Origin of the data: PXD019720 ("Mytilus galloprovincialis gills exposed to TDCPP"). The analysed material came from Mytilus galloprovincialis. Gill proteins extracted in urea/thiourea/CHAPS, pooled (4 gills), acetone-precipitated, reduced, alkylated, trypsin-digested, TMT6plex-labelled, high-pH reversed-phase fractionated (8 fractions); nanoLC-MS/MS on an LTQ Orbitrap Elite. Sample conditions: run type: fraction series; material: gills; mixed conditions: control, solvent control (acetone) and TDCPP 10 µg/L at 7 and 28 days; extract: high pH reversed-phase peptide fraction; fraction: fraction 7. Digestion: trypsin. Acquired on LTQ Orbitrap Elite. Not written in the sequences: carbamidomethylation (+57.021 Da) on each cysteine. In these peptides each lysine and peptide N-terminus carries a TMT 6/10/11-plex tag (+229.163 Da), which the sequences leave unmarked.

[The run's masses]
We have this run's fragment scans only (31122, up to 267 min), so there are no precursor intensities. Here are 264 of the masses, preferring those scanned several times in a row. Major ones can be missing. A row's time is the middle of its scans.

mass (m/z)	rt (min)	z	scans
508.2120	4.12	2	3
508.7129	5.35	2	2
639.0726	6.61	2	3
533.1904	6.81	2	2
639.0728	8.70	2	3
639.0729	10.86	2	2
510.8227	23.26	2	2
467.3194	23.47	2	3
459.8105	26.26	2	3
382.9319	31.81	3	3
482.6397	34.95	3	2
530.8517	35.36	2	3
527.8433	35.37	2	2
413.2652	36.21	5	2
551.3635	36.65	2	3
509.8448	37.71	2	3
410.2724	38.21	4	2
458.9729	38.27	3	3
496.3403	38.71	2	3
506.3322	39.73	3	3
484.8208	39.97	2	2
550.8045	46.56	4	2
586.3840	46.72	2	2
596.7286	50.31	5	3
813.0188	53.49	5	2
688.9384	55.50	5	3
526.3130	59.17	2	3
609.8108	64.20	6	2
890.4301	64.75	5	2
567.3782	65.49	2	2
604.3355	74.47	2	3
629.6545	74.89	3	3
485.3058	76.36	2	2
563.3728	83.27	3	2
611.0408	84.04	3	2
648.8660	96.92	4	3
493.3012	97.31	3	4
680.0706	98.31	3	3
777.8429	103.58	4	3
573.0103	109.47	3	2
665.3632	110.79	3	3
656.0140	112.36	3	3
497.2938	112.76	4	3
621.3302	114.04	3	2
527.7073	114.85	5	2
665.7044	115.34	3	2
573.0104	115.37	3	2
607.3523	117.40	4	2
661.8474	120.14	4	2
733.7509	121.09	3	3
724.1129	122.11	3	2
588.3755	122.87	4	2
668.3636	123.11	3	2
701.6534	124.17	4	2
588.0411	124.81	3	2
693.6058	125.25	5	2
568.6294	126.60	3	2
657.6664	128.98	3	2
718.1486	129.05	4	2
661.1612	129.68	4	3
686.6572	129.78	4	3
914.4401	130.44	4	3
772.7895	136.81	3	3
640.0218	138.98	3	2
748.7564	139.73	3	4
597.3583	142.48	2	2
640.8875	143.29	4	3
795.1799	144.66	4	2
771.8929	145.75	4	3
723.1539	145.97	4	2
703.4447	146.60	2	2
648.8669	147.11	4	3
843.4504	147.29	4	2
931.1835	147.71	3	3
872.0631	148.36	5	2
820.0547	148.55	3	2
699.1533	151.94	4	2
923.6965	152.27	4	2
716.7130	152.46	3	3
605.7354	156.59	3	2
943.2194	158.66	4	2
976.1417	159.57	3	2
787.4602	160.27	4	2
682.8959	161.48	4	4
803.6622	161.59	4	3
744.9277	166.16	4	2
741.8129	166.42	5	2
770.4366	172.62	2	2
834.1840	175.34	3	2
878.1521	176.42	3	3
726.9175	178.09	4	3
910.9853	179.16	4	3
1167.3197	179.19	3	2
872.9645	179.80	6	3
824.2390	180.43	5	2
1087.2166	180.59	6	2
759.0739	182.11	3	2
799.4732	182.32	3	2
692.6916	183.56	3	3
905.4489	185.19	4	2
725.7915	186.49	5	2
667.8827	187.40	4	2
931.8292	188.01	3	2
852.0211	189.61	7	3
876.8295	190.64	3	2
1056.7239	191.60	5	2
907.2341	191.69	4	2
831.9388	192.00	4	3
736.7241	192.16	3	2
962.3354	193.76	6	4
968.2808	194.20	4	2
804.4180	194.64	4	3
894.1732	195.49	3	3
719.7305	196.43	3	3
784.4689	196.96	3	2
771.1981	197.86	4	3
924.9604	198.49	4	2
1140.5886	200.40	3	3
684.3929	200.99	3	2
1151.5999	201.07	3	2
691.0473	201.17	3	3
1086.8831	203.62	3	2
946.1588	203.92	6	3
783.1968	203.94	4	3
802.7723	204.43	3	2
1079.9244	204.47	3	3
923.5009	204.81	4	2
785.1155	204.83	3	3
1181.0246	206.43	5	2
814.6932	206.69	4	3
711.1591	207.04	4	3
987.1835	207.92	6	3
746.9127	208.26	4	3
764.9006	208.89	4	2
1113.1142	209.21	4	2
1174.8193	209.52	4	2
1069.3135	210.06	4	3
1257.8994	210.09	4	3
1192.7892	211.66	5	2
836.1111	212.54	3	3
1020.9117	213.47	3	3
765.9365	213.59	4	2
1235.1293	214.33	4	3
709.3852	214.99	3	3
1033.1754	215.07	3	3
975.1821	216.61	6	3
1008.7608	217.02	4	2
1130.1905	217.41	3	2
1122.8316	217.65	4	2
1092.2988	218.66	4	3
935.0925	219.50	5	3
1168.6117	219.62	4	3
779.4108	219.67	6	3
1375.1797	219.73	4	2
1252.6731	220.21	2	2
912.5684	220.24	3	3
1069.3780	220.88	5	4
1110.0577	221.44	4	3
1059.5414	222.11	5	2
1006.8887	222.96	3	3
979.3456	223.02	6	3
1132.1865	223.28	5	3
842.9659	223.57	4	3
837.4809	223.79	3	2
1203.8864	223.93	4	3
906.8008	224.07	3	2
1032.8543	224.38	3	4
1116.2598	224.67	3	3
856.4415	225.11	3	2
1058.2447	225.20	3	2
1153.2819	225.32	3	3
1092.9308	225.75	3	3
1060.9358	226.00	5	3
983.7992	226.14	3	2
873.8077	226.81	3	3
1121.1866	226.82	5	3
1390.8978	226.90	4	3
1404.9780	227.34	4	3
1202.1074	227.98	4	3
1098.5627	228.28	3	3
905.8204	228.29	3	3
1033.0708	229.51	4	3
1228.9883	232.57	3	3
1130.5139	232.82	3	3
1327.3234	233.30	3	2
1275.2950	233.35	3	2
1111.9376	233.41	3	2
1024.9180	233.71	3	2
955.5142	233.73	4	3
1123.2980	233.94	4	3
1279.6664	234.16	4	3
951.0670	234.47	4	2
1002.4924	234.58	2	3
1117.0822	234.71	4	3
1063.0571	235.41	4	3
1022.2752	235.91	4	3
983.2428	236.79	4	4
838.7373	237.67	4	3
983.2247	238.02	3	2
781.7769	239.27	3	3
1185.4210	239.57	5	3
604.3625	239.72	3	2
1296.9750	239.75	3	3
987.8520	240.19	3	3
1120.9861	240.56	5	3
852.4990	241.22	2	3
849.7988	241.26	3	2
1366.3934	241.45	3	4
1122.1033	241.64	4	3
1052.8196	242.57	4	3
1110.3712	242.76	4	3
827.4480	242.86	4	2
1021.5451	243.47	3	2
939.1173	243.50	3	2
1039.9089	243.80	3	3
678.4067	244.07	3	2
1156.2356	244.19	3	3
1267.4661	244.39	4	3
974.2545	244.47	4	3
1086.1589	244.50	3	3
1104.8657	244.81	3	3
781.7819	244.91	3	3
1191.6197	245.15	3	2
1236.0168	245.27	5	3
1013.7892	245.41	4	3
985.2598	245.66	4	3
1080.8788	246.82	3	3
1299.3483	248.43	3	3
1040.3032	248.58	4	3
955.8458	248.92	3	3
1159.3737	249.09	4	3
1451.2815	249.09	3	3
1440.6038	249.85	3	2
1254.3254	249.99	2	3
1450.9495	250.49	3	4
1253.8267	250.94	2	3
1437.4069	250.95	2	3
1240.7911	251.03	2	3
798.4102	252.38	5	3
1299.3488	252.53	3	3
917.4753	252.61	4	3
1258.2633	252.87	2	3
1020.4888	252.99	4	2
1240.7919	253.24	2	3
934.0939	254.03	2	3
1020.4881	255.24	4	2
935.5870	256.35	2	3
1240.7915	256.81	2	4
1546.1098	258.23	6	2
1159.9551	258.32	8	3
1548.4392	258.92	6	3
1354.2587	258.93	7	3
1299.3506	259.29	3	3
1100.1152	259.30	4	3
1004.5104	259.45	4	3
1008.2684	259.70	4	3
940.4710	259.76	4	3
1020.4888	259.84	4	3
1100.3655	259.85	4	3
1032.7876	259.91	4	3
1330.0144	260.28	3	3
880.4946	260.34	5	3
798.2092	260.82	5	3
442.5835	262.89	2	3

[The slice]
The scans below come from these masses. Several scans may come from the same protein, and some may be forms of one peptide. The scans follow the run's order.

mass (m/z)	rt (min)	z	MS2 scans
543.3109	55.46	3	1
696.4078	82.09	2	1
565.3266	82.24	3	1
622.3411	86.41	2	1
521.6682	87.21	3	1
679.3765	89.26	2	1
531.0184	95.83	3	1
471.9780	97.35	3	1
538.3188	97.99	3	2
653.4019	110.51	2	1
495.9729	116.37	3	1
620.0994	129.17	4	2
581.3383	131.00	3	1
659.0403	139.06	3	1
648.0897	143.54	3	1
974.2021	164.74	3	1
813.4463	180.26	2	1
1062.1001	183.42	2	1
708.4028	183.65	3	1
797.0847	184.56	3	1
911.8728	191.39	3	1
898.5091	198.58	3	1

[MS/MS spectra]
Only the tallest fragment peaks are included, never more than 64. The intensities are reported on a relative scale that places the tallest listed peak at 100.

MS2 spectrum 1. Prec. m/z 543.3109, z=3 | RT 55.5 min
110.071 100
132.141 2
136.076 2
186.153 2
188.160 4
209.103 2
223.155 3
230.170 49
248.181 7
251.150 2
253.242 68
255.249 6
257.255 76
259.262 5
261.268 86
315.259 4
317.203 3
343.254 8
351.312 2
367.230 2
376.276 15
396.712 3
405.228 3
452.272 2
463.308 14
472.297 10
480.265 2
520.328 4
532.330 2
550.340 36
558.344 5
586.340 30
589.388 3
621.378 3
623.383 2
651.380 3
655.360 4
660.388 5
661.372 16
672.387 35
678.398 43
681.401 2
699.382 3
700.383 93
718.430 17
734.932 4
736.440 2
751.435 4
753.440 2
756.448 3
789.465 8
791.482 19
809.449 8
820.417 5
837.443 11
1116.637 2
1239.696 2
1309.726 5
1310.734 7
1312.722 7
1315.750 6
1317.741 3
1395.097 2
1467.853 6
Proposed sequence: LENNHLQSSK, 0.99
From: Golgin subfamily B member 1 (MGAL_10B045670, A0A8B6HSS0)
Marked peaks:
ion	m/z
y1 +K	376.276
y2 +S	463.308
y3 +S	550.340
y4 +Q	678.398
y5 +L	791.482
b1 +L	343.254
b2 +E	472.297
b3 +N	586.340
b4 +N	700.383
b5 +H	837.443
y2-H2O^2	223.155
y3-H2O	532.330
y4-H2O	660.388
y4-NH3	661.372
b5-NH3	820.417
a1	315.259
a3	558.344
a4	672.387
a5	809.449
HL internal	251.150
Imm-H	110.071
cleaved tag	230.170

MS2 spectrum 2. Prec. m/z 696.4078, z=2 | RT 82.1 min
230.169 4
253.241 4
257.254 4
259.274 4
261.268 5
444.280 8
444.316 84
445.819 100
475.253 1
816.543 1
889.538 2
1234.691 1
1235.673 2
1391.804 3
Proposed sequence: MNLQTAQK, 0.60
From: Golgin subfamily B member 1 (MGAL_10B045670, A0A8B6HSS0), if the peptide is right
Marked peaks:
ion	m/z
b2 +MN	475.253
precursor	1391.804
cleaved tag	230.169

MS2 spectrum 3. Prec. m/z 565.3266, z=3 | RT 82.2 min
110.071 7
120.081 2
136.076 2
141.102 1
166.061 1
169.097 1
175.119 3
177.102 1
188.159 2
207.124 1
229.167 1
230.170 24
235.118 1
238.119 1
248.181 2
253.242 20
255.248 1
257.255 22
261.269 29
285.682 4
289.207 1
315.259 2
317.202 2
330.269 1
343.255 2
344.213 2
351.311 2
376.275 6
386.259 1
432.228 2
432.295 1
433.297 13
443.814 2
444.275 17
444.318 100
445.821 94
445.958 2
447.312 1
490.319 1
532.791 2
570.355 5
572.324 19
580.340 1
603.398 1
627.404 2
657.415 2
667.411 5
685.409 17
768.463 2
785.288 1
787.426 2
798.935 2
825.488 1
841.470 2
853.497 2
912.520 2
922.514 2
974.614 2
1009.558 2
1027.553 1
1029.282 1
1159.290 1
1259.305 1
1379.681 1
Proposed sequence: NLDLPASSPHGK, 0.99
From: Uncharacterized protein (MGAL_10B040087, A0A8B6GHL7)
Marked peaks:
ion	m/z
y1 +K	376.275
y2 +G	433.297
y3 +H	570.355
y3^2	285.682
y4 +P	667.411
y6 +SS	841.470
y8 +PA	1009.558
b1 +N	344.213
b3 +LD	572.324
b4 +L	685.409
b6 +PA	853.497
b8 +SS	1027.553
b7-H2O	922.514
a4	657.415
Imm-H	110.071
cleaved tag	230.170

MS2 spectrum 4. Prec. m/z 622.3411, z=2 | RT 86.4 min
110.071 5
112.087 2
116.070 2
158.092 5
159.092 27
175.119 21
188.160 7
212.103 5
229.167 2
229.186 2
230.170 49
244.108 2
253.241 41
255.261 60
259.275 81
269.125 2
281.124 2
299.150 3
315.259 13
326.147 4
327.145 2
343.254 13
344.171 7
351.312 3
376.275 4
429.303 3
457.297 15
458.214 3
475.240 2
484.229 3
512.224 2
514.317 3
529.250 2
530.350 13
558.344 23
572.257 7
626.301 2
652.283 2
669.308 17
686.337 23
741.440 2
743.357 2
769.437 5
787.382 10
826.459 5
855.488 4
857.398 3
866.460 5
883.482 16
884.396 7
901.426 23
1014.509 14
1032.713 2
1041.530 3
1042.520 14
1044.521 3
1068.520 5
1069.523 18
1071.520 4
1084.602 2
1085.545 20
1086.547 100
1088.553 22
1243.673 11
Proposed sequence: LNTPNGGWR, 0.99
From: Large ribosomal subunit protein uL30 (MGAL_10B033177, A0A8B6E6I0)
Marked peaks:
ion	m/z
y1 +R	175.119
y4 +GGW	475.240
y6 +PN	686.337
y7 +T	787.382
y8 +N	901.426
b1 +L	343.254
b2 +N	457.297
b3 +T	558.344
b5 +PN	769.437
b6 +G	826.459
b7 +G	883.482
y1-NH3	158.092
y2-NH3	344.171
y4-NH3	458.214
y5-NH3	572.257
y6-NH3	669.308
y8-NH3	884.396
b7-NH3	866.460
a1	315.259
a2	429.303
a3	530.350
a5	741.440
a7	855.488
precursor	1243.673
PNG internal	269.125
PNGG internal	326.147
PNGGW internal	512.224
Imm-R-NH3	112.087
Imm-W	159.092
cleaved tag	230.170

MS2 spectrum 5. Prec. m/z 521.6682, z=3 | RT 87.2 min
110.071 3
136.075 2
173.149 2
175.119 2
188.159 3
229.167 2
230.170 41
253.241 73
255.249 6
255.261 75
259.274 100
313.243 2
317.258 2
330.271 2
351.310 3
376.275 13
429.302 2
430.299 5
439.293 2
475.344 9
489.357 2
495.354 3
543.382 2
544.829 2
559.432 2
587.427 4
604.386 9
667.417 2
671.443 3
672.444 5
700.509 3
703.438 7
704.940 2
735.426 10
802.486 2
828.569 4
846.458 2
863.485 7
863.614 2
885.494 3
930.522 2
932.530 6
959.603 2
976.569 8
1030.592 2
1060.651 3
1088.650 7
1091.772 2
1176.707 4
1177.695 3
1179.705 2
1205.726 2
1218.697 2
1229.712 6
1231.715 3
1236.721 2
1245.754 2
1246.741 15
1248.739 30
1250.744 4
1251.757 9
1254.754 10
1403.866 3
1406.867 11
Proposed sequence: KLQMEVK, 0.90
From: Golgin subfamily B member 1 (MGAL_10B045670, A0A8B6HSS0)
Marked peaks:
ion	m/z
y1 +K	376.275
y2 +V	475.344
y3 +E	604.386
y4 +M	735.426
y5 +Q	863.485
y6 +L	976.569
b1 +K	587.427
b2 +L	700.509
b3 +Q	828.569
b4 +M	959.603
b5 +E	1088.650
b5^2	544.829
y5-NH3	846.458
a1	559.432
a5	1060.651
cleaved tag	230.170

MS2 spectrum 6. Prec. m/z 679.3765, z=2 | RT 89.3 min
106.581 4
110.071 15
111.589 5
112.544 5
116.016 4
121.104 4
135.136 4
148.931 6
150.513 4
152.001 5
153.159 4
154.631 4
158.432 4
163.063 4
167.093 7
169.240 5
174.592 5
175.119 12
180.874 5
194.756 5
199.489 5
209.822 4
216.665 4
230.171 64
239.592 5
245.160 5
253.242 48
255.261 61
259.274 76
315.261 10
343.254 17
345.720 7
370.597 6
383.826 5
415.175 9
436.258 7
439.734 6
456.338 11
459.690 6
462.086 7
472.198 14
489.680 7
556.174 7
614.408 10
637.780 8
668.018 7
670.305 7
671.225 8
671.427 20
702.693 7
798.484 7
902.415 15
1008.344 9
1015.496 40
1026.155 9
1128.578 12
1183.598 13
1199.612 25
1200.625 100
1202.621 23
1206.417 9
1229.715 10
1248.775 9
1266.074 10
Proposed sequence: LLASGPTGPCR, 0.80
From: FBA domain-containing protein (MGAL_10B077434, A0A8B6ES07), if the peptide is right
Marked peaks:
ion	m/z
y1 +R	175.119
y9	902.415
y10 +L	1015.496
b1 +L	343.254
b2 +L	456.338
b4 +AS	614.408
b5 +G	671.427
y3-NH3	415.175
y4-NH3	472.198
a1	315.261
cleaved tag	230.171

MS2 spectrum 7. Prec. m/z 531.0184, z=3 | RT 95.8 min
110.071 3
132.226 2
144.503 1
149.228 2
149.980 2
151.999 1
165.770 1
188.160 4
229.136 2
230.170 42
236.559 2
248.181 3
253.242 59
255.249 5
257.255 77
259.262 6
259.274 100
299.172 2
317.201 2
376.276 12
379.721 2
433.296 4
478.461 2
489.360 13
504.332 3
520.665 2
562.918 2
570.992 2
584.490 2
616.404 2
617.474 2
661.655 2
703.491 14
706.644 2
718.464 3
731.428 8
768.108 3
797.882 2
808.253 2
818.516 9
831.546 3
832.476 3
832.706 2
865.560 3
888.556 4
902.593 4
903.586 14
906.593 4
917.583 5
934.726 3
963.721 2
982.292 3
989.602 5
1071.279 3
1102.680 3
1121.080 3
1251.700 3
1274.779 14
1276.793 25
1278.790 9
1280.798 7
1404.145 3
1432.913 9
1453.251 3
Proposed sequence: SKVDTILK, 0.90
From: Retinal-binding protein (MGAL_10B058381, A0A8B6G2I6)
Marked peaks:
ion	m/z
y1 +K	376.276
y2 +L	489.360
y4 +TI	703.491
y5 +D	818.516
y6 +V	917.583
b1 +S	317.201
b4 +KVD	888.556
b5 +T	989.602
b6 +I	1102.680
cleaved tag	230.170

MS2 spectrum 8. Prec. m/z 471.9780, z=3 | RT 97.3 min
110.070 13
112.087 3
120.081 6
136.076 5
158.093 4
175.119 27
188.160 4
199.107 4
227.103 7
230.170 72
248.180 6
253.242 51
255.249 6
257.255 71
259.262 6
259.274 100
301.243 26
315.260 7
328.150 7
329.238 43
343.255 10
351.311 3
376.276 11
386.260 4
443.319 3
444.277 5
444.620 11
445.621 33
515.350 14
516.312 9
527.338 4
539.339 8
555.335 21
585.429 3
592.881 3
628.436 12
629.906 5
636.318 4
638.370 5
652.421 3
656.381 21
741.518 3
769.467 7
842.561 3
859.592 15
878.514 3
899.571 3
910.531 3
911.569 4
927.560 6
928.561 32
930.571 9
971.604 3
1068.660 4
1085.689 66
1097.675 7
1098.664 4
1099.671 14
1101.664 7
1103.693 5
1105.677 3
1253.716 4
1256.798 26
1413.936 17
Proposed sequence: VPETLLKR, 0.99
From: Large ribosomal subunit protein uL30 (MGAL_10B033177, A0A8B6E6I0)
Marked peaks:
ion	m/z
y1 +R	175.119
y5	859.592
y7 +PE	1085.689
b1 +V	329.238
b3 +PE	555.335
b4 +T	656.381
b5 +L	769.467
y1-NH3	158.093
y2-NH3	515.350
y3-NH3	628.436
y4-NH3	741.518
y5-NH3	842.561
y6-NH3	971.604
y7-NH3	1068.660
b4-H2O	638.370
a1	301.243
a3	527.338
PET internal	328.150
PETLLK internal	911.569
Imm-R-NH3	112.087
cleaved tag	230.170

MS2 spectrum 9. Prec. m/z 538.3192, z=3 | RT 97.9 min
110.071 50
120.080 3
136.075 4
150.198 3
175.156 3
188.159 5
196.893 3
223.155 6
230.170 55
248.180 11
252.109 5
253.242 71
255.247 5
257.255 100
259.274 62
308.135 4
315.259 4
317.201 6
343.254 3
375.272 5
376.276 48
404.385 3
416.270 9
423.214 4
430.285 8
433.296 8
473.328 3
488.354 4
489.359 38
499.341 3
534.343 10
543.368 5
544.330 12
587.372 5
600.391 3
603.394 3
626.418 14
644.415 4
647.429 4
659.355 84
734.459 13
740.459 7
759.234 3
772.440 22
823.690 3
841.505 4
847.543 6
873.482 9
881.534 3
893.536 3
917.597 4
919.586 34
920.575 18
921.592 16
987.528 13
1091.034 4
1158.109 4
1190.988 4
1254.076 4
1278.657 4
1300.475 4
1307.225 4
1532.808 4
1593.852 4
Proposed sequence: SVQDLTNHIK, 0.99
From: Golgin subfamily B member 1 (MGAL_10B045670, A0A8B6HSS0)
Marked peaks:
ion	m/z
y1 +K	376.276
y2 +I	489.359
y3 +H	626.418
y4 +N	740.459
y5 +T	841.505
b1 +S	317.201
b2 +V	416.270
b3 +Q	544.330
b4 +D	659.355
b5 +L	772.440
b6 +T	873.482
b7 +N	987.528
Imm-H	110.071
cleaved tag	230.170

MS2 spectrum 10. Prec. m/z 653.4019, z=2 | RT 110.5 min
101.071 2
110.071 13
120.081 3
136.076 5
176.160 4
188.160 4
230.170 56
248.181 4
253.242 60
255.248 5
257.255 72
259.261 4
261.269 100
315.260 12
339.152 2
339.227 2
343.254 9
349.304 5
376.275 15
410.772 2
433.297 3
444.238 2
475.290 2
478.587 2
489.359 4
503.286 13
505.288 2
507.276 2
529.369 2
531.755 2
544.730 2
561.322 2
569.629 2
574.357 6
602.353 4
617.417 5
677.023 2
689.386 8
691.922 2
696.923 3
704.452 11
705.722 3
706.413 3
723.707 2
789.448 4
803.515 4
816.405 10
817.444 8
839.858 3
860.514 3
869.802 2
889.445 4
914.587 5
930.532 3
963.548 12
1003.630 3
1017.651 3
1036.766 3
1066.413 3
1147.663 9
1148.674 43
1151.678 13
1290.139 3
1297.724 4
Proposed sequence: ICVSQLK, 0.99
From: Dynein heavy chain, axonemal (MGAL_10B022464, A0A8B6CV28)
Marked peaks:
ion	m/z
y1 +K	376.275
y2 +L	489.359
y3 +Q	617.417
y4 +S	704.452
y5 +V	803.515
y6 +C	963.548
b1 +I	343.254
b2 +C	503.286
b3 +V	602.353
b4 +S	689.386
b5 +Q	817.444
b6 +L	930.532
a1	315.260
a2	475.290
a3	574.357
a5	789.448
Imm-Q	101.071
cleaved tag	230.170

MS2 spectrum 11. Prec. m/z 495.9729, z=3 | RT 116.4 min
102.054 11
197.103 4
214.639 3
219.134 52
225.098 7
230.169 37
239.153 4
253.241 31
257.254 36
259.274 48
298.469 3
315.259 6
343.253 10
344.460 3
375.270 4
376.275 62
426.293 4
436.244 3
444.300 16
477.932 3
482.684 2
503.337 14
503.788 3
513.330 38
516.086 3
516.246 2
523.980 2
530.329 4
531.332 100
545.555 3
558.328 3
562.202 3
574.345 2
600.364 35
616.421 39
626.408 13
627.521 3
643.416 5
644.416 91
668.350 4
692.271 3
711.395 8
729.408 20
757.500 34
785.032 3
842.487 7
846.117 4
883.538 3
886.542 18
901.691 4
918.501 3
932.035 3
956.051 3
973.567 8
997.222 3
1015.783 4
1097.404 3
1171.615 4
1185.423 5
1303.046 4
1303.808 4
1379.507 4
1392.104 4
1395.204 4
Proposed sequence: LTSLLESHK, 0.99
From: Coiled-coil domain-containing protein 170 (MGAL_10B083858, A0A8B6BSQ3)
Marked peaks:
ion	m/z
y1 +K	376.275
y2 +H	513.330
y3 +S	600.364
y4 +E	729.408
y5 +L	842.487
b1 +L	343.253
b2 +T	444.300
b3 +S	531.332
b4 +L	644.416
b5 +L	757.500
b6 +E	886.542
b7 +S	973.567
y4-H2O	711.395
b2-H2O	426.293
b4-H2O	626.408
a1	315.259
a3	503.337
a4	616.421
SH-CO internal	197.103
SH internal	225.098
Imm-E	102.054
cleaved tag	230.169

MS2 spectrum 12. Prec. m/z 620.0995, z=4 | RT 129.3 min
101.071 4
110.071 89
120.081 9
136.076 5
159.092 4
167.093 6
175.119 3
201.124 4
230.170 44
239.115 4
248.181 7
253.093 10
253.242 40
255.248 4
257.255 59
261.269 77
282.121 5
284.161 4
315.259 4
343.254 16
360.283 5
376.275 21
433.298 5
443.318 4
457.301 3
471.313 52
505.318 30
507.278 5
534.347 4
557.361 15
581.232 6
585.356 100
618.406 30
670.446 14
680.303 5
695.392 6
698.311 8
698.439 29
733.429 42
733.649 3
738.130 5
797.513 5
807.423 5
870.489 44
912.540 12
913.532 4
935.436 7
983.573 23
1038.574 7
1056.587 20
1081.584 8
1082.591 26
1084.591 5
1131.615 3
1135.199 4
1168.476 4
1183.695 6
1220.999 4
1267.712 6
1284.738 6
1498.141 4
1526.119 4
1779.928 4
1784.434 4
Proposed sequence: LQNIVDSGHTTVIHDLEK, 0.99
From: Uncharacterized protein (MGAL_10B072946, A0A8B6GGX9)
Marked peaks:
ion	m/z
y1 +K	376.275
y2 +E	505.318
y3 +L	618.406
y4 +D	733.429
y5 +H	870.489
y6 +I	983.573
y8 +TV	1183.695
y9 +T	1284.738
y14	1779.928
b1 +L	343.254
b2 +Q	471.313
b3 +N	585.356
b4 +I	698.439
b5 +V	797.513
b6 +D	912.540
b8 +SG	1056.587
y9-NH3	1267.712
b8-H2O	1038.574
a1	315.259
a2	443.318
a3	557.361
a4	670.446
TV internal	201.124
HT internal	239.115
HD internal	253.093
SGH internal	282.121
Imm-Q	101.071
Imm-H	110.071
cleaved tag	230.170

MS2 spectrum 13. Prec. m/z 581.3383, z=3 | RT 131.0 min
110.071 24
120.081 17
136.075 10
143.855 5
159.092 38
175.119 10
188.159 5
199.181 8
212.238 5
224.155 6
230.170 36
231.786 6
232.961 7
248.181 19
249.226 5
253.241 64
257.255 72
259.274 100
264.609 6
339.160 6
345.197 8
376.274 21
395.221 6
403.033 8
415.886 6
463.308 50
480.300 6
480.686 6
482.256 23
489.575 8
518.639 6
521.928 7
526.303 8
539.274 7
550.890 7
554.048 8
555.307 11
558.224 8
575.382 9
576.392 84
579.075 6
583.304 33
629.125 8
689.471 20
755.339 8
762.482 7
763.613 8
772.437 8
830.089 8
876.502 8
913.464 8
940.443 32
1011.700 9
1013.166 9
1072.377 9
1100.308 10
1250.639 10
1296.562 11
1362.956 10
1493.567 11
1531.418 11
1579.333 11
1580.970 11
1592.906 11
Proposed sequence: DHTWGNLILSK, 0.99
From: PGAP2-interacting protein (MGAL_10B085330, A0A8B6DEK3)
Marked peaks:
ion	m/z
y1 +K	376.274
y2 +S	463.308
y3 +L	576.392
y4 +I	689.471
b1 +D	345.197
b2 +H	482.256
b3 +T	583.304
b6 +WGN	940.443
a3	555.307
Imm-H	110.071
Imm-W	159.092
cleaved tag	230.170

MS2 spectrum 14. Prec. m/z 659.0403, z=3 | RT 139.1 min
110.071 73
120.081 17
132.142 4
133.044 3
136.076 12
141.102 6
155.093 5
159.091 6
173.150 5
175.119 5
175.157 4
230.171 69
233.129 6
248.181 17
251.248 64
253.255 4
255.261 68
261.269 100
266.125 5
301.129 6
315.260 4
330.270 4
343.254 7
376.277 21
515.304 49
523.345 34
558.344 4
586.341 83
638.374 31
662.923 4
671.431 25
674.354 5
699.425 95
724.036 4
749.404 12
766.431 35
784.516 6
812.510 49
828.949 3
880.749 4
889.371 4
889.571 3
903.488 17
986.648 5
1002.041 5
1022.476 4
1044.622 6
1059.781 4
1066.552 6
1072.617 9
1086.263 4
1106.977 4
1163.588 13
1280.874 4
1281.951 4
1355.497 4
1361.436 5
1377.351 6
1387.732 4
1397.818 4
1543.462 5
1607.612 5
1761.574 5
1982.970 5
Proposed sequence: LGDAIIPYHQDFK, 0.99
From: Dynein heavy chain, axonemal (MGAL_10B022464, A0A8B6CV28)
Marked peaks:
ion	m/z
y1 +K	376.277
y2 +F	523.345
y3 +D	638.374
y4 +Q	766.431
y5 +H	903.488
y6 +Y	1066.552
b1 +L	343.254
b3 +GD	515.304
b4 +A	586.341
b5 +I	699.425
b6 +I	812.510
b8 +PY	1072.617
y4-NH3	749.404
a1	315.260
a4	558.344
a5	671.431
a6	784.516
HQ internal	266.125
YH internal	301.129
Imm-H	110.071
Imm-F	120.081
Imm-Y	136.076
cleaved tag	230.171

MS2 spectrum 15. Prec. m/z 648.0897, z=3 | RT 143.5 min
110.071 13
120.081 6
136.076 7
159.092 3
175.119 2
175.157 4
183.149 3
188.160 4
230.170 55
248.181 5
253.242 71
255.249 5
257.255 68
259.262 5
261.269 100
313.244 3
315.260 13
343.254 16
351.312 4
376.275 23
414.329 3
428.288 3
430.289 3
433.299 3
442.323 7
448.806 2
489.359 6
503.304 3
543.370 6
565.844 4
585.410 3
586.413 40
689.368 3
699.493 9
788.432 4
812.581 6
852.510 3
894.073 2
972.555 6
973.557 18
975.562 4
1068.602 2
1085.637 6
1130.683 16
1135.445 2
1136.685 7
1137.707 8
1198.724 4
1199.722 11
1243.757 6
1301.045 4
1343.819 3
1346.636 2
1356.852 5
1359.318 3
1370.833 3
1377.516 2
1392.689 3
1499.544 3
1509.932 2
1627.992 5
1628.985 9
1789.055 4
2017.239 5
Proposed sequence: LVTKDDILPIK, 0.99
From: Peroxisomal ATPase PEX6 (MGAL_10B039996, A0A8B6EMB8)
Marked peaks:
ion	m/z
y1 +K	376.275
y2 +I	489.359
y3 +P	586.413
y4 +L	699.493
y5 +I	812.581
b1 +L	343.254
b2 +V	442.323
b3 +T	543.370
b6 +KDD	1130.683
b6^2	565.844
b7 +I	1243.757
b8 +L	1356.852
a1	315.260
a2	414.329
TKDD internal	689.368
cleaved tag	230.170

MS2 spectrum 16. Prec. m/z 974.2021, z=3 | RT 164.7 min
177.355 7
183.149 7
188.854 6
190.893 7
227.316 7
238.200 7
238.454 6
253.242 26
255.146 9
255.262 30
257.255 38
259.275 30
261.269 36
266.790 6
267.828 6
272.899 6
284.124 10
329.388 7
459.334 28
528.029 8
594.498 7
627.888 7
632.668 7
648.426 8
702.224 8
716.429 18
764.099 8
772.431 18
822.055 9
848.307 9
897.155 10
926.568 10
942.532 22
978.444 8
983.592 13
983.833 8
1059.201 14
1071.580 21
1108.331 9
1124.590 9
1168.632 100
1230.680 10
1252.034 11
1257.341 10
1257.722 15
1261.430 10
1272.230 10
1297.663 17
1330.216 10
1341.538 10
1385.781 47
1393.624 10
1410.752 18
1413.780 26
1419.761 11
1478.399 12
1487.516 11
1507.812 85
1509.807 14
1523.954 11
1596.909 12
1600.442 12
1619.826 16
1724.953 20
Proposed sequence: FSLRPIGPGMQPLEPEGIQTGTLPR, 0.90
From: Tensin (MGAL_10B015864, A0A8B6H8R7)
Marked peaks:
ion	m/z
y7	772.431
y9 +GI	942.532
y10 +E	1071.580
y11 +P	1168.632
y12 +E	1297.663
y13 +L	1410.752
y14 +P	1507.812
b11	1413.780
y2-NH3	255.146
b4-NH3	716.429
b6-NH3	926.568
b7-NH3	983.592
a11	1385.781
PEG internal	284.124

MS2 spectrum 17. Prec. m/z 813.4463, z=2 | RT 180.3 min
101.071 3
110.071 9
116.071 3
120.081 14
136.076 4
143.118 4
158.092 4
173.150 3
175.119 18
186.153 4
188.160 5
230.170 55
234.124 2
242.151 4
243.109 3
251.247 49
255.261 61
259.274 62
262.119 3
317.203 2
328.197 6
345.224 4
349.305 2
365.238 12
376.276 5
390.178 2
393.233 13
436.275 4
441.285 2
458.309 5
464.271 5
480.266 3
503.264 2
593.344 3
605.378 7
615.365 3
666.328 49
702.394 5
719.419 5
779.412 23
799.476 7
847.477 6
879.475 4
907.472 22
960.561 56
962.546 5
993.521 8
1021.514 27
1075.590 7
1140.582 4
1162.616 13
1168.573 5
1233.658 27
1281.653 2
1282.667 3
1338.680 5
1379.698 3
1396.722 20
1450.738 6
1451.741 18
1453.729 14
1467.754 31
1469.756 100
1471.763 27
Proposed sequence: YASDLQNFLGIR, 0.99
From: B box-type domain-containing protein (MGAL_10B085314, A0A8B6GPE8)
Marked peaks:
ion	m/z
y1 +R	175.119
y3 +GI	345.224
y4 +L	458.309
y5 +F	605.378
y6 +N	719.419
y7 +Q	847.477
y8 +L	960.561
y9 +D	1075.590
y10 +S	1162.616
y11 +A	1233.658
b1 +Y	393.233
b2 +A	464.271
b4 +SD	666.328
b5 +L	779.412
b6 +Q	907.472
b7 +N	1021.514
b8 +F	1168.573
b10 +LG	1338.680
y1-NH3	158.092
y3-NH3	328.197
y4-NH3	441.285
y6-NH3	702.394
a1	365.238
a2	436.275
a6	879.475
a7	993.521
a8	1140.582
QNF internal	390.178
LQNF internal	503.264
Imm-Q	101.071
Imm-F	120.081
Imm-Y	136.076
cleaved tag	230.170

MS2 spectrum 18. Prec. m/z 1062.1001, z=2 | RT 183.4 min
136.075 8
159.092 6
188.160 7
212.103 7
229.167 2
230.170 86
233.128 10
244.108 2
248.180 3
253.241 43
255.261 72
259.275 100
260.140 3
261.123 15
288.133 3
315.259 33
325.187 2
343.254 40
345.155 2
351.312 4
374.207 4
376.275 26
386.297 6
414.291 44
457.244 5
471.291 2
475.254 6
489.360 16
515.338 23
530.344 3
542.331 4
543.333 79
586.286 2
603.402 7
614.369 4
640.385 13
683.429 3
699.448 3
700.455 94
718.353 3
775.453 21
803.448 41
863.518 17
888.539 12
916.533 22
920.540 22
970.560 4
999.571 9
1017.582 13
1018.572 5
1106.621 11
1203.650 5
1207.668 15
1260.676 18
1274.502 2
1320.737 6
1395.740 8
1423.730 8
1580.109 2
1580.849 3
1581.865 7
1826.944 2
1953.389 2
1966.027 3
Proposed sequence: IAEPYITWGYPNLK, 0.99
From: Large ribosomal subunit protein uL30 (MGAL_10B033177, A0A8B6E6I0)
Marked peaks:
ion	m/z
y1 +K	376.275
y2 +L	489.360
y3 +N	603.402
y4 +P	700.455
y5 +Y	863.518
y6 +G	920.540
y7 +W	1106.621
y8 +T	1207.668
b1 +I	343.254
b2 +A	414.291
b3 +E	543.333
b4 +P	640.385
b5 +Y	803.448
b6 +I	916.533
b7 +T	1017.582
b8 +W	1203.650
b9 +G	1260.676
y4-NH3	683.429
b7-H2O	999.571
a1	315.259
a2	386.297
a3	515.338
a5	775.453
a6	888.539
PN internal	212.103
PY-CO internal	233.128
WG internal	244.108
TW-CO internal	260.140
PY internal	261.123
TW internal	288.133
PNL internal	325.187
TWG internal	345.155
PYI internal	374.207
PYIT internal	475.254
PYITWG internal	718.353
Imm-Y	136.075
Imm-W	159.092
cleaved tag	230.170

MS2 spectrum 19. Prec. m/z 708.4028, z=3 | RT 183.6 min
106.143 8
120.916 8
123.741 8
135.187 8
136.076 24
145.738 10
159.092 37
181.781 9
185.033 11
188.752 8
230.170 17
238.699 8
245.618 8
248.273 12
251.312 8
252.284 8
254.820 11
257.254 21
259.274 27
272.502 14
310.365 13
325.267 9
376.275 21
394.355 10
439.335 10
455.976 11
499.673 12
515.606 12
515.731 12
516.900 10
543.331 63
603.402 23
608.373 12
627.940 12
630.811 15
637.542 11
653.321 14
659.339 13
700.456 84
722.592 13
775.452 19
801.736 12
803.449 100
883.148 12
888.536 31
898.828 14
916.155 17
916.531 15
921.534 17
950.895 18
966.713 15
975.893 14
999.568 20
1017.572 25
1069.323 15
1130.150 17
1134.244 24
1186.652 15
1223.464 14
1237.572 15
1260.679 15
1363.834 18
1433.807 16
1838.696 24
Same neutral mass as scan 18, at another charge and at about the same time. The peaks in common include scan 18's b3, b5, b6, b7, b9, y1, y3 and y4.
Proposed sequence: IAEPYITWGYPNLK, 0.99
From: Large ribosomal subunit protein uL30 (MGAL_10B033177, A0A8B6E6I0)
Marked peaks:
ion	m/z
y1 +K	376.275
y3 +NL	603.402
y4 +P	700.456
b3 +IAE	543.331
b5 +PY	803.449
b6 +I	916.531
b7 +T	1017.572
b9 +WG	1260.679
b7-H2O	999.568
a5	775.452
a6	888.536
Imm-Y	136.076
Imm-W	159.092
cleaved tag	230.170

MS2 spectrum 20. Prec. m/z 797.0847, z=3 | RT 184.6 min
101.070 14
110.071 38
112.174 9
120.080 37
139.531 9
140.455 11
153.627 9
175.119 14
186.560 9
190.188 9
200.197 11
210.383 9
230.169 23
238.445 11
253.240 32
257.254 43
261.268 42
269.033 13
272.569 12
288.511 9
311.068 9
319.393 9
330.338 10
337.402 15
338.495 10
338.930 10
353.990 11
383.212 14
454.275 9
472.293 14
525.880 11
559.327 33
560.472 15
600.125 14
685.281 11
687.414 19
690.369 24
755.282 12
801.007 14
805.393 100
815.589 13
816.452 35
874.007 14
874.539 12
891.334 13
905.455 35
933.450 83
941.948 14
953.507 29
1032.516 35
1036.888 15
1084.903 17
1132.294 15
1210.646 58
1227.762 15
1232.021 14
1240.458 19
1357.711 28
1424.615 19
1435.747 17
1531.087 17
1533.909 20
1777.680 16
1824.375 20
Proposed sequence: ELSMDQVFGSLHEQLTGIR, 0.99
From: Golgin subfamily B member 1 (MGAL_10B045670, A0A8B6HSS0)
Marked peaks:
ion	m/z
y1 +R	175.119
y6	687.414
y7 +E	816.452
y8 +H	953.507
y11 +GSL	1210.646
y12 +F	1357.711
b2 +EL	472.293
b3 +S	559.327
b4 +M	690.369
b5 +D	805.393
b6 +Q	933.450
b7 +V	1032.516
a6	905.455
Imm-Q	101.070
Imm-H	110.071
Imm-F	120.080
cleaved tag	230.169

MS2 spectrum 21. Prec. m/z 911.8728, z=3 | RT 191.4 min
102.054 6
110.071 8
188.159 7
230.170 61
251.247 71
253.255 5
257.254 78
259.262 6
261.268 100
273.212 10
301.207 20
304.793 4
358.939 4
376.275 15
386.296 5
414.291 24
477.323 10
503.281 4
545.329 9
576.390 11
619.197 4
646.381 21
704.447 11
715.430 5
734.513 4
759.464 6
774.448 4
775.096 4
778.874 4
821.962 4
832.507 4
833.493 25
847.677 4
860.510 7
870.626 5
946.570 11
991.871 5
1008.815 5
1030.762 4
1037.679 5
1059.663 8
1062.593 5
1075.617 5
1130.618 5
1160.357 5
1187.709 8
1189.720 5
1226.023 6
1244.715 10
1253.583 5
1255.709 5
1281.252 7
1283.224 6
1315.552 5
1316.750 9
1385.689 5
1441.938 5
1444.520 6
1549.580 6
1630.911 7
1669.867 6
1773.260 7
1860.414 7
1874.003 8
Proposed sequence: AIMTLTAEKEQLLEQVTK, 0.99
From: Golgin subfamily B member 1 (MGAL_10B045670, A0A8B6HSS0)
Marked peaks:
ion	m/z
y1 +K	376.275
y2 +T	477.323
y3 +V	576.390
y4 +Q	704.447
y5 +E	833.493
y6 +L	946.570
y7 +L	1059.663
y8 +Q	1187.709
y9 +E	1316.750
b1 +A	301.207
b2 +I	414.291
b3 +M	545.329
b4 +T	646.381
b5 +L	759.464
b6 +T	860.510
a1	273.212
a2	386.296
Imm-E	102.054
cleaved tag	230.170

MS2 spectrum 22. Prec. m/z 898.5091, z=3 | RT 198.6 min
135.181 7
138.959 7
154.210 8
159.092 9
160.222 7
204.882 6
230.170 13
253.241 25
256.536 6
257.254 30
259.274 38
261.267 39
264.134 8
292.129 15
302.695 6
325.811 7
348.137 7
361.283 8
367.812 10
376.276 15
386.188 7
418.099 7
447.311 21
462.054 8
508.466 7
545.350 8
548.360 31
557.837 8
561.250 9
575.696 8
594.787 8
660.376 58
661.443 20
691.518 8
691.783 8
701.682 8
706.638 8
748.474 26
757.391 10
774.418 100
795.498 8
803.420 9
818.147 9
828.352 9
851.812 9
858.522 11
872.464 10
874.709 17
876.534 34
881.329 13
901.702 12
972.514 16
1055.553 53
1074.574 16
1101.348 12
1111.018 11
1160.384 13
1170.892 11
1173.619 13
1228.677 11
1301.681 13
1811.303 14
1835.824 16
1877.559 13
Proposed sequence: TTLDNPTTVQYAGLIQSLTAK, 0.99
From: Roadblock/LAMTOR2 domain-containing protein (AM593_09118, A0A3L5TS79)
Marked peaks:
ion	m/z
y1 +K	376.276
y2 +A	447.311
y3 +T	548.360
y4 +L	661.443
y5 +S	748.474
y6 +Q	876.534
b3 +TTL	545.350
b4 +D	660.376
b5 +N	774.418
b7 +PT	972.514
y6-H2O	858.522
b5-NH3	757.391
b8-H2O	1055.553
QY-CO internal	264.134
QY internal	292.129
cleaved tag	230.170

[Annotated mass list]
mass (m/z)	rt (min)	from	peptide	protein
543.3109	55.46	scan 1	LENNHLQSSK	Golgin subfamily B member 1 (A0A8B6HSS0)
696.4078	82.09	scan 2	MNLQTAQK (uncertain)	Golgin subfamily B member 1 (A0A8B6HSS0), if the peptide is right
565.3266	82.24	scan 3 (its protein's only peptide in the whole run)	NLDLPASSPHGK	Uncharacterized protein (A0A8B6GHL7) (rests on one peptide)
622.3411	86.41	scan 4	LNTPNGGWR	Large ribosomal subunit protein uL30 (A0A8B6E6I0)
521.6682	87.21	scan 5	KLQMEVK	Golgin subfamily B member 1 (A0A8B6HSS0)
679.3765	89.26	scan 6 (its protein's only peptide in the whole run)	LLASGPTGPCR (uncertain)	FBA domain-containing protein (A0A8B6ES07), if the peptide is right (rests on one peptide)
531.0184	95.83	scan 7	SKVDTILK	Retinal-binding protein (A0A8B6G2I6)
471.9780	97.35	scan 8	VPETLLKR	Large ribosomal subunit protein uL30 (A0A8B6E6I0)
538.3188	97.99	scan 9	SVQDLTNHIK	Golgin subfamily B member 1 (A0A8B6HSS0)
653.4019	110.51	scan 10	ICVSQLK	Dynein heavy chain, axonemal (A0A8B6CV28)
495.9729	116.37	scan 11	LTSLLESHK	Coiled-coil domain-containing protein 170 (A0A8B6BSQ3)
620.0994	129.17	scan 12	LQNIVDSGHTTVIHDLEK	Uncharacterized protein (A0A8B6GGX9)
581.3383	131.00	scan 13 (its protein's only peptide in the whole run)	DHTWGNLILSK	PGAP2-interacting protein (A0A8B6DEK3) (rests on one peptide)
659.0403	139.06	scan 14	LGDAIIPYHQDFK	Dynein heavy chain, axonemal (A0A8B6CV28)
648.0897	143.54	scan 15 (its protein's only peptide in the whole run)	LVTKDDILPIK	Peroxisomal ATPase PEX6 (A0A8B6EMB8) (rests on one peptide)
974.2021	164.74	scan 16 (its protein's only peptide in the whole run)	FSLRPIGPGMQPLEPEGIQTGTLPR	Tensin (A0A8B6H8R7) (rests on one peptide)
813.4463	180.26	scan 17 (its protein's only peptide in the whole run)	YASDLQNFLGIR	B box-type domain-containing protein (A0A8B6GPE8) (rests on one peptide)
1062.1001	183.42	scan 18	IAEPYITWGYPNLK	Large ribosomal subunit protein uL30 (A0A8B6E6I0)
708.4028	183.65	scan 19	IAEPYITWGYPNLK	Large ribosomal subunit protein uL30 (A0A8B6E6I0)
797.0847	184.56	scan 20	ELSMDQVFGSLHEQLTGIR	Golgin subfamily B member 1 (A0A8B6HSS0)
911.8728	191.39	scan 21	AIMTLTAEKEQLLEQVTK	Golgin subfamily B member 1 (A0A8B6HSS0)
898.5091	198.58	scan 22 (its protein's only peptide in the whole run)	TTLDNPTTVQYAGLIQSLTAK	Roadblock/LAMTOR2 domain-containing protein (A0A3L5TS79) (rests on one peptide)

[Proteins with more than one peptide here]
- Scans 1, 5, 9, 20 and 21: 5 peptides of Golgin subfamily B member 1 (MGAL_10B045670, A0A8B6HSS0). These scans cover residues 174-192, 1546-1555, 1627-1633, 1750-1759 and 2055-2072 of its 2281 residues. Scan 2 may belong here too.
- Scans 4, 8, 18 and 19: 3 peptides of Large ribosomal subunit protein uL30 (MGAL_10B033177, A0A8B6E6I0). These scans cover residues 22-29, 143-156 and 221-229 of its 256 residues.
- Scans 10 and 14: 2 peptides of Dynein heavy chain, axonemal (MGAL_10B022464, A0A8B6CV28). These scans cover residues 454-466 and 999-1005 of its 1343 residues.